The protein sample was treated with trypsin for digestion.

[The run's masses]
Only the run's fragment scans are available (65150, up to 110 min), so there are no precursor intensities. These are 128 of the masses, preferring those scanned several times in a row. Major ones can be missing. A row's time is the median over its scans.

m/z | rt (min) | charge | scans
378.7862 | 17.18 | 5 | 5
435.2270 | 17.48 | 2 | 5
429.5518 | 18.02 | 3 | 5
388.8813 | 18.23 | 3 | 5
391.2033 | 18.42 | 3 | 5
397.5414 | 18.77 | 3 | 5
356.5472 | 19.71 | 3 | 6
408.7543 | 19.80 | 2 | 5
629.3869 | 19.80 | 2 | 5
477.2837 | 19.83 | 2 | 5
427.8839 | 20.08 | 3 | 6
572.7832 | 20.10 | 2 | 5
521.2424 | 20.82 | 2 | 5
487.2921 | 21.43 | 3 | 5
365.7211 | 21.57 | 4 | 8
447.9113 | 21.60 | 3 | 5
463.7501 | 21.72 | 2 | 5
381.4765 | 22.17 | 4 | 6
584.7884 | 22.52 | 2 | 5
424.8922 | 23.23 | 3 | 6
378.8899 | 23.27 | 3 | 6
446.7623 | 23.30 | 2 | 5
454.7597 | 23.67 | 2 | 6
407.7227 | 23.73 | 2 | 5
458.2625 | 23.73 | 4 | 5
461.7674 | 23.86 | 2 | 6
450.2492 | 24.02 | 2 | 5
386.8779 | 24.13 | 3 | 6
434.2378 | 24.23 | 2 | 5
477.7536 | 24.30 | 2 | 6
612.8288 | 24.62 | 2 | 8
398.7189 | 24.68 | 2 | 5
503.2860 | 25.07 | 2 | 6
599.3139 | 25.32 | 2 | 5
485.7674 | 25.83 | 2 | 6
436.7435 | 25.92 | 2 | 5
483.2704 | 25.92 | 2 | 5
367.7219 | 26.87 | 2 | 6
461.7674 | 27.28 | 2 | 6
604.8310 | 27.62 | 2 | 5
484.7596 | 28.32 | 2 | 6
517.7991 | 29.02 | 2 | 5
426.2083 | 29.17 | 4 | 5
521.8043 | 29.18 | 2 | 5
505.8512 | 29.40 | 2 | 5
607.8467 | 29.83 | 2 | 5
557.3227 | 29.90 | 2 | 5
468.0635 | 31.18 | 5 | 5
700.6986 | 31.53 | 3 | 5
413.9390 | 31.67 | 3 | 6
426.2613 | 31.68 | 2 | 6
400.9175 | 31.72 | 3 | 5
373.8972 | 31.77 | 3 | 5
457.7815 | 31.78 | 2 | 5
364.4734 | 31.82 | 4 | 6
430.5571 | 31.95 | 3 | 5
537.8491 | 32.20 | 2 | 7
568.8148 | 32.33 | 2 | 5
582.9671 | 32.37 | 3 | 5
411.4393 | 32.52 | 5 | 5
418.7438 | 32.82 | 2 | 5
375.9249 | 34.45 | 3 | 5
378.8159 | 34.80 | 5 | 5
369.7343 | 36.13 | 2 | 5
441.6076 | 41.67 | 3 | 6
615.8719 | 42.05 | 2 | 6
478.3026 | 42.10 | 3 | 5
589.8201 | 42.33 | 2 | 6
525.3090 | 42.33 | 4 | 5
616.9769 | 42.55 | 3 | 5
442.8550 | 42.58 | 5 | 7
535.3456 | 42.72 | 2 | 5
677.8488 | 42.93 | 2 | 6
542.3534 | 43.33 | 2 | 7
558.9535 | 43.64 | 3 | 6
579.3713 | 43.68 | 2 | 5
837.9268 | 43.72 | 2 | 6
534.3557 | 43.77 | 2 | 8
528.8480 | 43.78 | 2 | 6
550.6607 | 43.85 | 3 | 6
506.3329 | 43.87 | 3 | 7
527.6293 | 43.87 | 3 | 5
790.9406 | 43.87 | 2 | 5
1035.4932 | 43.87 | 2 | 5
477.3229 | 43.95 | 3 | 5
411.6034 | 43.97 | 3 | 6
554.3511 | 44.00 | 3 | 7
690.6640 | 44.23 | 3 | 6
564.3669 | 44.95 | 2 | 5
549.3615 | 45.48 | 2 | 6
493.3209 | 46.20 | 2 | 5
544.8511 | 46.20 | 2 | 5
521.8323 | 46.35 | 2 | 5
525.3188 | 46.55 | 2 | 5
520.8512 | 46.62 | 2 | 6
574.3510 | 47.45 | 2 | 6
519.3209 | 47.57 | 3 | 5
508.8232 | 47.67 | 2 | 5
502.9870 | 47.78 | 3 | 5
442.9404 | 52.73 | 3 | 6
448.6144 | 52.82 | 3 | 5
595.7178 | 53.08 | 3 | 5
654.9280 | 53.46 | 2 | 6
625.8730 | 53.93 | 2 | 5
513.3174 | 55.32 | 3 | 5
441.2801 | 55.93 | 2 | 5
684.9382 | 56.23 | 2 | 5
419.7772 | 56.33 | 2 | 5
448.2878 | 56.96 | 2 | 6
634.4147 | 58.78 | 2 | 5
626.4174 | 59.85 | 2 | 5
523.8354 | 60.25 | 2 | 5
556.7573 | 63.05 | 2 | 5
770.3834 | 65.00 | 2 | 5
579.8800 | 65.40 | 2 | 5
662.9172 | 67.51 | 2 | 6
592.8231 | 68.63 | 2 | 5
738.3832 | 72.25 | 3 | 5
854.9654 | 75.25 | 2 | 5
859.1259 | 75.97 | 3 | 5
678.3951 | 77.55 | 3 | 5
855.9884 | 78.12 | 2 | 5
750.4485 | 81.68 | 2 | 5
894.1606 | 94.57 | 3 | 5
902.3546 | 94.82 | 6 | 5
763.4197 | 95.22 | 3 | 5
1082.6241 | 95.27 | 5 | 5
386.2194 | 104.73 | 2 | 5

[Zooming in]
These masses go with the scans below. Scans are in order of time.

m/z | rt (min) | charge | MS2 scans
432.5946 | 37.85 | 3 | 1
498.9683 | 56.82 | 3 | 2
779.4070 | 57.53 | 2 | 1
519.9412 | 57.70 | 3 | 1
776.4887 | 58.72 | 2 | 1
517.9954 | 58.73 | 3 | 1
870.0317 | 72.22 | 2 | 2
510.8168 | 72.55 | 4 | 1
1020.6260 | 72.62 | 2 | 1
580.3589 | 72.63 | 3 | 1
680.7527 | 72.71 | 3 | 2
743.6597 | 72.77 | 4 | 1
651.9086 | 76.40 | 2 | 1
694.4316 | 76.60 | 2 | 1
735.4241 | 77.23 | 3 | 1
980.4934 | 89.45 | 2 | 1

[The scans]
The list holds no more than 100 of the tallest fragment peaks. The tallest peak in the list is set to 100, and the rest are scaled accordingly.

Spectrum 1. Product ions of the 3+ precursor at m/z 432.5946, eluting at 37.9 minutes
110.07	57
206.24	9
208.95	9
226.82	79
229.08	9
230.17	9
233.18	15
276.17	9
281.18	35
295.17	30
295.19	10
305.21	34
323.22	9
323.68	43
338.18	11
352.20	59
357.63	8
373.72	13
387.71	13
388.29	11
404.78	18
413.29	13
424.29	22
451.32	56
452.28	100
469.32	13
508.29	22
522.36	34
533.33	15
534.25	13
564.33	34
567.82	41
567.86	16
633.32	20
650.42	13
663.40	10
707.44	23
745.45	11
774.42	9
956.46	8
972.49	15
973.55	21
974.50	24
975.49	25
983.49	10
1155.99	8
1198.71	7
Sequence: (+304.21)-FHGGAAK(+304.21)
Confidence: firm, 99%
Assigned peaks: 452.28: b1, 352.20: b4^2+, 110.07: immonium H, 451.32: y1, 323.68: b3^2+, 305.21: whole tag, 522.36: y2, 295.17: b2^2+, 707.44: y5, 424.29: a1, 387.71: b5^2+, 650.42: y4, 774.42: b5

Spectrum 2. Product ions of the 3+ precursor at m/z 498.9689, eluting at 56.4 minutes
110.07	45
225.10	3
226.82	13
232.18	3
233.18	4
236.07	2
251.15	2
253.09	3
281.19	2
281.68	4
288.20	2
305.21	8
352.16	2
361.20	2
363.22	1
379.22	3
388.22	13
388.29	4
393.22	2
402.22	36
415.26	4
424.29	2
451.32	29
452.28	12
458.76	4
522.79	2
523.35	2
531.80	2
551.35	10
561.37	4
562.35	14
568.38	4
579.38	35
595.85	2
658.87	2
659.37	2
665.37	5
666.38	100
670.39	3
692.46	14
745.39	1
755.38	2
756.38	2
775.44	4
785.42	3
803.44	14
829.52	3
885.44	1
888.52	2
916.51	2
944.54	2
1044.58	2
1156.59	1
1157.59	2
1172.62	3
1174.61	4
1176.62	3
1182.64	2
Sequence: (+304.21)-FVDHLQK(+304.21)
Confidence: firm, 99%
Assigned peaks: 666.38: b3, 110.07: immonium H, 402.22: b4^2+, 579.38: y2, 451.32: y1, 803.44: b4, 562.35: y2-NH3, 692.46: y3, 452.28: b1, 551.35: b2, 305.21: whole tag, 561.37: y2-H2O, 458.76: b5^2+, 775.44: a4, 415.26: y4^2+, 281.68: y2-NH3^2+, 225.10: internal DH-CO, 253.09: internal DH, 829.52: y4, 785.42: b4-H2O, 522.79: b6^2+, 352.16: internal VDH, 393.22: b4-H2O^2+, 944.54: y5, 424.29: a1, 523.35: a2, 251.15: internal HL, 1044.58: b6, 916.51: b5, 888.52: a5

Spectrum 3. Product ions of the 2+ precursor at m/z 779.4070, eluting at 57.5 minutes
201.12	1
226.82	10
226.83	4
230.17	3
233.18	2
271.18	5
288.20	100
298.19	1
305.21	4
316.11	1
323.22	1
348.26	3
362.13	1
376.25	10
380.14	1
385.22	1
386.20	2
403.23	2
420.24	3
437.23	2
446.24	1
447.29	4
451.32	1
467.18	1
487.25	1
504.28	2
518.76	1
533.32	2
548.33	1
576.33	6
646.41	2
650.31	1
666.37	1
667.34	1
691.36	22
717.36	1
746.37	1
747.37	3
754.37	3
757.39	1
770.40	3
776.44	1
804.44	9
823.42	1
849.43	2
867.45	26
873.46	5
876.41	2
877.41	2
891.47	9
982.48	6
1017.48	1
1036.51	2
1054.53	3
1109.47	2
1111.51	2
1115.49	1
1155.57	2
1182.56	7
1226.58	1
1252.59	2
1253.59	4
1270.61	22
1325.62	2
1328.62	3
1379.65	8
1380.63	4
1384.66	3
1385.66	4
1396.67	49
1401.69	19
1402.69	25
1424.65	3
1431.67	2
Sequence: (+304.21)-AAEDLSYTDIR
Confidence: firm, 99%
Assigned peaks: 288.20: y2, 867.45: y7, 1270.61: b9, 691.36: b4, 376.25: b1, 891.47: b6, 804.44: b5, 1182.56: y10, 576.33: b3, 982.48: y8, 873.46: b6-H2O, 271.18: y2-NH3, 305.21: whole tag, 447.29: b2, 770.40: parent-H2O^2+, 348.26: a1, 754.37: y6, 1054.53: b7, 1111.51: y9, 403.23: y3, 1155.57: b8, 504.28: y4, 1252.59: b9-H2O, 1036.51: b7-H2O, 386.20: y3-NH3, 487.25: y4-NH3, 548.33: a3, 362.13: internal YTD-H2O, 316.11: internal AED, 201.12: internal LS, 667.34: y5, 650.31: y5-NH3, 467.18: internal SYTD, 776.44: a5, 380.14: internal YTD, 385.22: y3-H2O

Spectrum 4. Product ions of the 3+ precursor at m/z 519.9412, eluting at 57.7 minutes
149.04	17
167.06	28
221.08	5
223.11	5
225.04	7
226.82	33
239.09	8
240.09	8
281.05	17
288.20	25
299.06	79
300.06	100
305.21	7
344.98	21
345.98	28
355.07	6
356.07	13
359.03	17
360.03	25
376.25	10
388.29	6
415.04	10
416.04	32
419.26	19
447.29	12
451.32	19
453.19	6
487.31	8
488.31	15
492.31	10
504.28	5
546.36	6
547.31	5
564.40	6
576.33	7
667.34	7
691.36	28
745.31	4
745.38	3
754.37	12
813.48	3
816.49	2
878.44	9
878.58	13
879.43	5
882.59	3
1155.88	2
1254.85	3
Same neutral mass as scan 3, at another charge and at about the same time. Recurring here: that scan's b1, b2, b3, b4, y2, y4, y5 and y6.
Sequence: (+304.21)-AAEDLSYTDIR
Confidence: good, 90%
Assigned peaks: 691.36: b4, 288.20: y2, 754.37: y6, 447.29: b2, 376.25: b1, 305.21: whole tag, 667.34: y5, 576.33: b3, 504.28: y4

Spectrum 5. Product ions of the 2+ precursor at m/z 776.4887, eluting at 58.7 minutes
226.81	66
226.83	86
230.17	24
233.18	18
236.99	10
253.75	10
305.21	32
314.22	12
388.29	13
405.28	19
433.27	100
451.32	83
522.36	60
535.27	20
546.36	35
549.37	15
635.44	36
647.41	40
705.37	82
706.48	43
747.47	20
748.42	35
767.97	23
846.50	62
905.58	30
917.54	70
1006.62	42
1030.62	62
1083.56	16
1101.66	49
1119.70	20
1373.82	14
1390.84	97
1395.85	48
Sequence: (+304.21)-QLTQAALAK(+304.21)
Confidence: firm, 99%
Assigned peaks: 433.27: b1, 451.32: y1, 917.54: b6, 846.50: b5, 1030.62: b7, 522.36: y2, 1101.66: b8, 706.48: y4, 1006.62: y7, 647.41: b3, 635.44: y3, 546.36: b2, 305.21: whole tag, 905.58: y6, 767.97: parent-NH3^2+, 1119.70: y8, 405.28: a1

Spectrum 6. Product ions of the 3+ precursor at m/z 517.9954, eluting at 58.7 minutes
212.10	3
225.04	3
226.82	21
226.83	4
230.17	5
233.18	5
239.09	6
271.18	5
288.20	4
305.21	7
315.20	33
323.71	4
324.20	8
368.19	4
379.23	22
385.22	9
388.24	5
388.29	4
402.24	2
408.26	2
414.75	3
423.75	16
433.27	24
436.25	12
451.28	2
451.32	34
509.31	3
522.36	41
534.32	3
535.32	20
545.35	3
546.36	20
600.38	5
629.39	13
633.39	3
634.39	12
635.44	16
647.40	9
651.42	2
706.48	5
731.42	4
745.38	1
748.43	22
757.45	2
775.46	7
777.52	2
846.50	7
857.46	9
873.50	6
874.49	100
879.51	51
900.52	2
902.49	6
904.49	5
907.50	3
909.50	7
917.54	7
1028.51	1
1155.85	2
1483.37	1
The same neutral mass as scan 5, in a different charge state and at about the same time. The peaks in common include scan 5's b2, b3, b5, b6, y1, y2, y3 and y4.
Sequence: (+304.21)-QLTQAALAK(+304.21)
Confidence: firm, 99%
Assigned peaks: 522.36: y2, 451.32: y1, 433.27: b1, 546.36: b2, 635.44: y3, 629.39: b3-H2O, 647.40: b3, 305.21: whole tag, 917.54: b6, 775.46: b4, 846.50: b5, 706.48: y4, 900.52: b6-NH3, 777.52: y5, 757.45: b4-H2O

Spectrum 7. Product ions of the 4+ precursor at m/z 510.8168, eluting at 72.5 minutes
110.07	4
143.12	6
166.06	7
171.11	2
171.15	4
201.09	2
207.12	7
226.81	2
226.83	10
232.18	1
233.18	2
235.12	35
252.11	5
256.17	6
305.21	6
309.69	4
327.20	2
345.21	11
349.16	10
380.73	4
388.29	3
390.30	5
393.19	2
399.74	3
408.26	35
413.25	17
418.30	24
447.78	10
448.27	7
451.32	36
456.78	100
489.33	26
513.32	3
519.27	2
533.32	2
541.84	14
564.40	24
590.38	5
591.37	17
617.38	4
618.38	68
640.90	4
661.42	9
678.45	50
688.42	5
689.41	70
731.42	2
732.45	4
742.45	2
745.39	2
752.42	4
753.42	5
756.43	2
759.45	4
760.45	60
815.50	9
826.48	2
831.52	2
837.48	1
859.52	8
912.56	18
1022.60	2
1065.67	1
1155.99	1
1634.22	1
Sequence: (+304.21)-IAEAAVVGIPHNIK(+304.21)
Confidence: firm, 99%
Assigned peaks: 456.78: y5^2+, 689.41: b4, 618.38: b3, 760.45: b5, 678.45: y3, 451.32: y1, 408.26: y4^2+, 235.12: internal PH, 489.33: b2, 564.40: y2, 418.30: b1, 912.56: y5, 591.37: y8^2+, 541.84: y7^2+, 349.16: internal PHN, 815.50: y4, 661.42: y3-NH3, 859.52: b6, 448.27: y5-NH3^2+, 207.12: internal PH-CO, 305.21: whole tag, 143.12: internal AV-CO, 256.17: internal VVG, 390.30: a1, 590.38: a3, 252.11: internal HN, 110.07: immonium H, 640.90: y9^2+, 732.45: a5, 513.32: y6^2+, 399.74: y4-NH3^2+, 171.11: internal AV, 327.20: internal AVVG, 533.32: y7-NH3^2+, 201.09: internal AE, 831.52: a6, 742.45: b5-H2O

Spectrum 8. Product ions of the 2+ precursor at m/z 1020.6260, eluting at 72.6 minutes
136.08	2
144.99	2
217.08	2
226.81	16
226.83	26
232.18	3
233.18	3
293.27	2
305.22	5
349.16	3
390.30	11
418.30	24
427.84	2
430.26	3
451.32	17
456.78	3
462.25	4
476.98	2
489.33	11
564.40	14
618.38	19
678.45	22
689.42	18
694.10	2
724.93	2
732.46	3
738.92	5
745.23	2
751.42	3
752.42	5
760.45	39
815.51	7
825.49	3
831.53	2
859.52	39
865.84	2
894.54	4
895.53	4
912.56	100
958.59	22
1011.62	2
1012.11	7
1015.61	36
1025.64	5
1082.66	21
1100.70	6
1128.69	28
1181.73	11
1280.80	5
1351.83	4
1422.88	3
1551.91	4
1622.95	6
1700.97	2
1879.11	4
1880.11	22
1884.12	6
Same neutral mass as scan 7, in a different charge state and at about the same time. The peaks in common include scan 7's b4, b5, b6, y1, y2, y3, y4 and y5.
Sequence: (+304.21)-IAEAAVVGIPHNIK(+304.21)
Confidence: firm, 99%
Assigned peaks: 912.56: y5, 859.52: b6, 760.45: b5, 1015.61: b8, 1128.69: b9, 418.30: b1, 958.59: b7, 678.45: y3, 1082.66: y7, 618.38: b3, 689.42: b4, 451.32: y1, 564.40: y2, 390.30: a1, 489.33: b2, 1181.73: y8, 1012.11: parent-NH3^2+, 815.51: y4, 1622.95: y13, 1100.70: a9, 1280.80: y9, 738.92: b12^2+, 1025.64: y6, 305.22: whole tag, 462.25: internal IPHN, 1351.83: y10, 895.53: y5-NH3, 1551.91: y12, 732.46: a5, 1422.88: y11, 349.16: internal PHN, 1011.62: parent-H2O^2+, 831.53: a6

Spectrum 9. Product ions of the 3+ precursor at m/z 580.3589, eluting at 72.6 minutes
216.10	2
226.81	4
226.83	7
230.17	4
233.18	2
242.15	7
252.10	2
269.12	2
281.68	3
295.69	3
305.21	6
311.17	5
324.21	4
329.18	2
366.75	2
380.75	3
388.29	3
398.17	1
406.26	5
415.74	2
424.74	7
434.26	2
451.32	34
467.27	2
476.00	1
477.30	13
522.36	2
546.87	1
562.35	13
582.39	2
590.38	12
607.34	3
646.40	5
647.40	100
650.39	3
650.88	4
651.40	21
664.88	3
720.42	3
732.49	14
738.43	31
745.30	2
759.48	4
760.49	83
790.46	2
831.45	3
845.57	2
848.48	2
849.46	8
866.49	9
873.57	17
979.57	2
Sequence: (+304.21)-TALGIIQSAEK(+304.21)
Confidence: firm, 99%
Assigned peaks: 647.40: b4, 760.49: b5, 451.32: y1, 738.43: y4, 651.40: y3, 873.57: b6, 732.49: a5, 477.30: b2, 562.35: y2-H2O, 590.38: b3, 866.49: y5, 849.46: y5-NH3, 242.15: internal IQ, 424.74: y5-H2O^2+, 305.21: whole tag, 311.17: internal IQS-H2O, 406.26: b1, 720.42: y4-H2O, 281.68: y2-H2O^2+, 848.48: y5-H2O, 216.10: internal QS, 979.57: y6, 329.18: internal IQS

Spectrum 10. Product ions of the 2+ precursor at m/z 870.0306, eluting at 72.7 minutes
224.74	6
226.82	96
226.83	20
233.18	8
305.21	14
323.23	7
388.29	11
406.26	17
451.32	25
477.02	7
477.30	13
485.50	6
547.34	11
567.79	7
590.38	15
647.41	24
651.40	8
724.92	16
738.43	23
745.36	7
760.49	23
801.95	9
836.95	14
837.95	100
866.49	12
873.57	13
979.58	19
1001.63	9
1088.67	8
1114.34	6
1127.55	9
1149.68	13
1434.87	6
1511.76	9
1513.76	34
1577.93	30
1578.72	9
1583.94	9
Same neutral mass as scan 9, at another charge and at about the same time. Recurring here: scan 9's b4, b5, b6, y1, y3, y4, y5 and y6.
Sequence: (+304.21)-TALGIIQSAEK(+304.21)
Confidence: firm, 99%
Assigned peaks: 451.32: y1, 647.41: b4, 738.43: y4, 760.49: b5, 979.58: y6, 406.26: b1, 590.38: b3, 305.21: whole tag, 1149.68: y8, 477.30: b2, 873.57: b6, 866.49: y5, 1001.63: b7, 651.40: y3, 1088.67: b8

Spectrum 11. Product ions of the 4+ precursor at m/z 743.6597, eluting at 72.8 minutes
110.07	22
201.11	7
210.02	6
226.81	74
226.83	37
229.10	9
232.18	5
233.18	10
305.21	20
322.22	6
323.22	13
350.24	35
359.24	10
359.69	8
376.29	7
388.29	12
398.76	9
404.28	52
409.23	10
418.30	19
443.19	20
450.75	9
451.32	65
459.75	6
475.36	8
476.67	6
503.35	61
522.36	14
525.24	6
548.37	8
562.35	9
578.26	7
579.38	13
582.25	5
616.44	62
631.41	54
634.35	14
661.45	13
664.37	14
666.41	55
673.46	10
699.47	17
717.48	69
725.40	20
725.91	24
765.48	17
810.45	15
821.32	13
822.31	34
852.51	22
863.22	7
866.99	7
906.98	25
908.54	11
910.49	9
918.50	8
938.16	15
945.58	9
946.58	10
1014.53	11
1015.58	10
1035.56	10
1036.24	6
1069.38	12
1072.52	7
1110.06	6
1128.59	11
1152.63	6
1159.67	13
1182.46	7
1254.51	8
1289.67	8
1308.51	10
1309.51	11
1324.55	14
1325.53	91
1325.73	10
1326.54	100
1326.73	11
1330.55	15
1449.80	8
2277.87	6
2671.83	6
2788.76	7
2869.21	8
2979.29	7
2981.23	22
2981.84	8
Sequence: (+304.21)-VVITPMVDPEHPLSHYSVSQK(+304.21)
Confidence: firm, 99%
Assigned peaks: 717.48: b4, 451.32: y1, 616.44: b3, 503.35: b2, 666.41: y3, 404.28: b1, 906.98: y13^2+, 725.91: y10^2+ iso1, 852.51: y5, 110.07: immonium H, 725.40: y10^2+, 305.21: whole tag, 443.19: internal PMVD, 699.47: b4-H2O, 765.48: y4, 810.45: b12^2+, 579.38: y2, 1159.67: b8, 946.58: b6 iso1, 1015.58: y6, 945.58: b6, 910.49: b14^2+, 562.35: y2-NH3, 1449.80: y10, 475.36: a2, 376.29: a1, 866.99: b13^2+, 1152.63: y7

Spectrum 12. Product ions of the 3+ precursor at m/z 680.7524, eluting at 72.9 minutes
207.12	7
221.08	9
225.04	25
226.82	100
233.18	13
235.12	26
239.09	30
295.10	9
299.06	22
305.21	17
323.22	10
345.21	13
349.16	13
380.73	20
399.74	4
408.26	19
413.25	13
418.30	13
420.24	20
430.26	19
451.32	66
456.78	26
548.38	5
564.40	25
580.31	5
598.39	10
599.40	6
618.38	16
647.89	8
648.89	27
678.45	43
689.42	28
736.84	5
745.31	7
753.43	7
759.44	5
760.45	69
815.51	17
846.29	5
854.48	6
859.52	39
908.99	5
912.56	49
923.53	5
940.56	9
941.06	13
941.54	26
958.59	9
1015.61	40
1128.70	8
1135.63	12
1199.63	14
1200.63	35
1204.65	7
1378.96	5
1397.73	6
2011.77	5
Same neutral mass as scan 8, in a different charge state and at about the same time. The peaks in common include that scan's b7, b8, b9, y1, y2, y3, y4 and y5.
Sequence: (+304.21)-IAEAAVVGIPHNIK(+304.21)
Confidence: firm, 99%
Assigned peaks: 760.45: b5, 451.32: y1, 912.56: y5, 678.45: y3, 1015.61: b8, 859.52: b6, 689.42: b4, 235.12: internal PH, 456.78: y5^2+, 564.40: y2, 408.26: y4^2+, 305.21: whole tag, 815.51: y4, 618.38: b3, 418.30: b1, 349.16: internal PHN, 958.59: b7, 1128.70: b9, 207.12: internal PH-CO, 399.74: y4-NH3^2+

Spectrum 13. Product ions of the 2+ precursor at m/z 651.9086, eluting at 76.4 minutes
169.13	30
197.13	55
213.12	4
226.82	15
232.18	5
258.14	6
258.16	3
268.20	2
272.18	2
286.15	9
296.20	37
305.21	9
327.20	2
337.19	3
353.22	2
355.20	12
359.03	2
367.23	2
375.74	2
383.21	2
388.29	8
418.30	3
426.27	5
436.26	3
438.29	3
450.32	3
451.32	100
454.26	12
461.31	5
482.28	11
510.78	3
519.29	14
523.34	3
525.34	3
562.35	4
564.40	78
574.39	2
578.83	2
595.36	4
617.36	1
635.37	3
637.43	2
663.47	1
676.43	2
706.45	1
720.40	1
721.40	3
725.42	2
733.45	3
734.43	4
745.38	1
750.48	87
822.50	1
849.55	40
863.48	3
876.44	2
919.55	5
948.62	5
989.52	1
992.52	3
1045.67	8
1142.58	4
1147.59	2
Sequence: TGVPVVWIK(+304.21)
Confidence: firm, 99%
Assigned peaks: 451.32: y1, 750.48: y3, 564.40: y2, 197.13: internal VP, 849.55: y4, 296.20: internal VPV, 169.13: internal VP-CO, 454.26: b5, 355.20: b4, 482.28: internal PVVW, 305.21: whole tag, 286.15: internal VW, 1045.67: y6, 258.14: b3, 426.27: a5, 948.62: y5, 595.36: internal PVVWI, 721.40: b7-H2O, 337.19: b4-H2O, 523.34: y6^2+, 436.26: b5-H2O, 258.16: internal VW-CO, 733.45: y3-NH3, 353.22: internal GVPV, 327.20: a4

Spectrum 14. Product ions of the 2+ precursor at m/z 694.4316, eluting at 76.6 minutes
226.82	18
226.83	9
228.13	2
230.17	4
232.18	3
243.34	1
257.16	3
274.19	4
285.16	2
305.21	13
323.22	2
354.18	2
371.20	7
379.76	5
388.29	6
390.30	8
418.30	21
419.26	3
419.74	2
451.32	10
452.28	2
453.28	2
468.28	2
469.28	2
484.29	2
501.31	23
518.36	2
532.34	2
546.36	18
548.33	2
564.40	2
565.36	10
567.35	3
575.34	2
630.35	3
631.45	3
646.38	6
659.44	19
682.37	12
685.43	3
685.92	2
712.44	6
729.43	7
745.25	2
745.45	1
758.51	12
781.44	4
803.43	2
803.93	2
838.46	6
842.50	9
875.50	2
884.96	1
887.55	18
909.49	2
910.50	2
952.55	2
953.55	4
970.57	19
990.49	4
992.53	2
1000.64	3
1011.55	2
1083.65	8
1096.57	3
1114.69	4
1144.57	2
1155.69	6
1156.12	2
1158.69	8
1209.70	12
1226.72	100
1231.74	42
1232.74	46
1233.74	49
Sequence: (+304.21)-LQIVELNVR
Confidence: firm, 99%
Assigned peaks: 501.31: y4, 418.30: b1, 970.57: y8, 659.44: b3, 546.36: b2, 887.55: b5, 305.21: whole tag, 758.51: b4, 842.50: y7, 390.30: a1, 729.43: y6, 371.20: y3-NH3, 953.55: y8-NH3, 1114.69: b7, 274.19: y2, 1000.64: b6, 257.16: y2-NH3, 631.45: a3, 630.35: y5, 685.43: parent-H2O^2+, 685.92: parent-NH3^2+, 484.29: y4-NH3, 952.55: y8-H2O, 518.36: a2

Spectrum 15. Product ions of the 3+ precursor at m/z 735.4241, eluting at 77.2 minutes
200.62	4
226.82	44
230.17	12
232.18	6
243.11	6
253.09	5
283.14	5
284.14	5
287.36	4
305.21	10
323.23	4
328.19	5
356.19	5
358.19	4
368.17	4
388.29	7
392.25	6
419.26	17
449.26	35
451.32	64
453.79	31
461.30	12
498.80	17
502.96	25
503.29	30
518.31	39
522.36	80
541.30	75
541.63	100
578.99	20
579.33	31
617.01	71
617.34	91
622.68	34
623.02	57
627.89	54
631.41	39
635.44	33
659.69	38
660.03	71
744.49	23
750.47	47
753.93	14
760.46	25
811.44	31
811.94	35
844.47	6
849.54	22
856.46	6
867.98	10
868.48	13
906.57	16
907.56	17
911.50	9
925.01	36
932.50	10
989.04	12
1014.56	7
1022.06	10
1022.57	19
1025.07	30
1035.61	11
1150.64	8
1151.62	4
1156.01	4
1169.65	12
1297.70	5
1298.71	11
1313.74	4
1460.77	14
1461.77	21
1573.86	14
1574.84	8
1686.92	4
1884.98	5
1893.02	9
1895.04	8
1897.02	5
Sequence: (+304.21)-NVLIYFDEPTTK(+304.21)R
Confidence: firm, 99%
Assigned peaks: 518.31: y6^2+, 631.41: b3, 453.79: y5^2+, 744.49: b4, 1461.77: y9 iso1, 907.56: b5, 419.26: b1, 906.57: y5, 1460.77: y9, 1573.86: y10, 1169.65: b7, 1298.71: b8, 1035.61: y6, 305.21: whole tag, 1150.64: y7, 1297.70: y8, 1686.92: y11, 1151.62: b7-H2O

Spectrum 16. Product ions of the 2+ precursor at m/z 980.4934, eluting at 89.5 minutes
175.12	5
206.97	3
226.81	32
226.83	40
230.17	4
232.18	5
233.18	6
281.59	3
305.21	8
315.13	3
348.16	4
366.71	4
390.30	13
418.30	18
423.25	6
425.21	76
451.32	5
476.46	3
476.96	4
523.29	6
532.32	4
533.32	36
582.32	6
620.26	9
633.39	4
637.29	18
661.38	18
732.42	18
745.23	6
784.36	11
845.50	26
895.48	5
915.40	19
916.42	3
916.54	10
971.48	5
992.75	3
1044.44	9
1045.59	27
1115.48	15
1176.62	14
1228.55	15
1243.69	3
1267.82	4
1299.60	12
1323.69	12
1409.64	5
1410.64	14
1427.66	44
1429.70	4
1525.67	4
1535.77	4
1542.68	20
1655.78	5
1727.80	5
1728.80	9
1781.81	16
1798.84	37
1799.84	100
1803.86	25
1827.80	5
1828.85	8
Sequence: (+304.21)-LDQALAEMFPDYSR
Confidence: firm, 99%
Assigned peaks: 425.21: y3, 1427.66: y12, 533.32: b2, 1045.59: b7, 845.50: b5, 1542.68: y13, 915.40: y7, 661.38: b3, 418.30: b1, 637.29: y5, 732.42: b4, 1115.48: y9, 1176.62: b8, 1410.64: y12-NH3, 390.30: a1, 1299.60: y11, 1323.69: b9, 784.36: y6, 916.54: b6, 1044.44: y8, 620.26: y5-NH3, 305.21: whole tag, 1409.64: y12-H2O, 971.48: parent-H2O^2+, 175.12: y1, 1535.77: b11, 1525.67: y13-NH3, 633.39: a3, 315.13: internal DQA

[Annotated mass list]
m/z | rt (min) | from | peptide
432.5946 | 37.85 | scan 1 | (+304.21)-FHGGAAK(+304.21)
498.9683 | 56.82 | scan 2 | (+304.21)-FVDHLQK(+304.21)
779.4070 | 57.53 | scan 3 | (+304.21)-AAEDLSYTDIR
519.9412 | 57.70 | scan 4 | (+304.21)-AAEDLSYTDIR
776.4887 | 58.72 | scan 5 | (+304.21)-QLTQAALAK(+304.21)
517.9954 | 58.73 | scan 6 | (+304.21)-QLTQAALAK(+304.21)
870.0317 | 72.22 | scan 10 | (+304.21)-TALGIIQSAEK(+304.21)
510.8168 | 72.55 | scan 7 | (+304.21)-IAEAAVVGIPHNIK(+304.21)
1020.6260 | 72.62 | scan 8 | (+304.21)-IAEAAVVGIPHNIK(+304.21)
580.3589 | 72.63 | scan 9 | (+304.21)-TALGIIQSAEK(+304.21)
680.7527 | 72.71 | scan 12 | (+304.21)-IAEAAVVGIPHNIK(+304.21)
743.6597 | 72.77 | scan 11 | (+304.21)-VVITPMVDPEHPLSHYSVSQK(+304.21)
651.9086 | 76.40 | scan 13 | TGVPVVWIK(+304.21)
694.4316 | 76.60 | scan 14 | (+304.21)-LQIVELNVR
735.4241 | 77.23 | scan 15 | (+304.21)-NVLIYFDEPTTK(+304.21)R
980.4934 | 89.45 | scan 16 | (+304.21)-LDQALAEMFPDYSR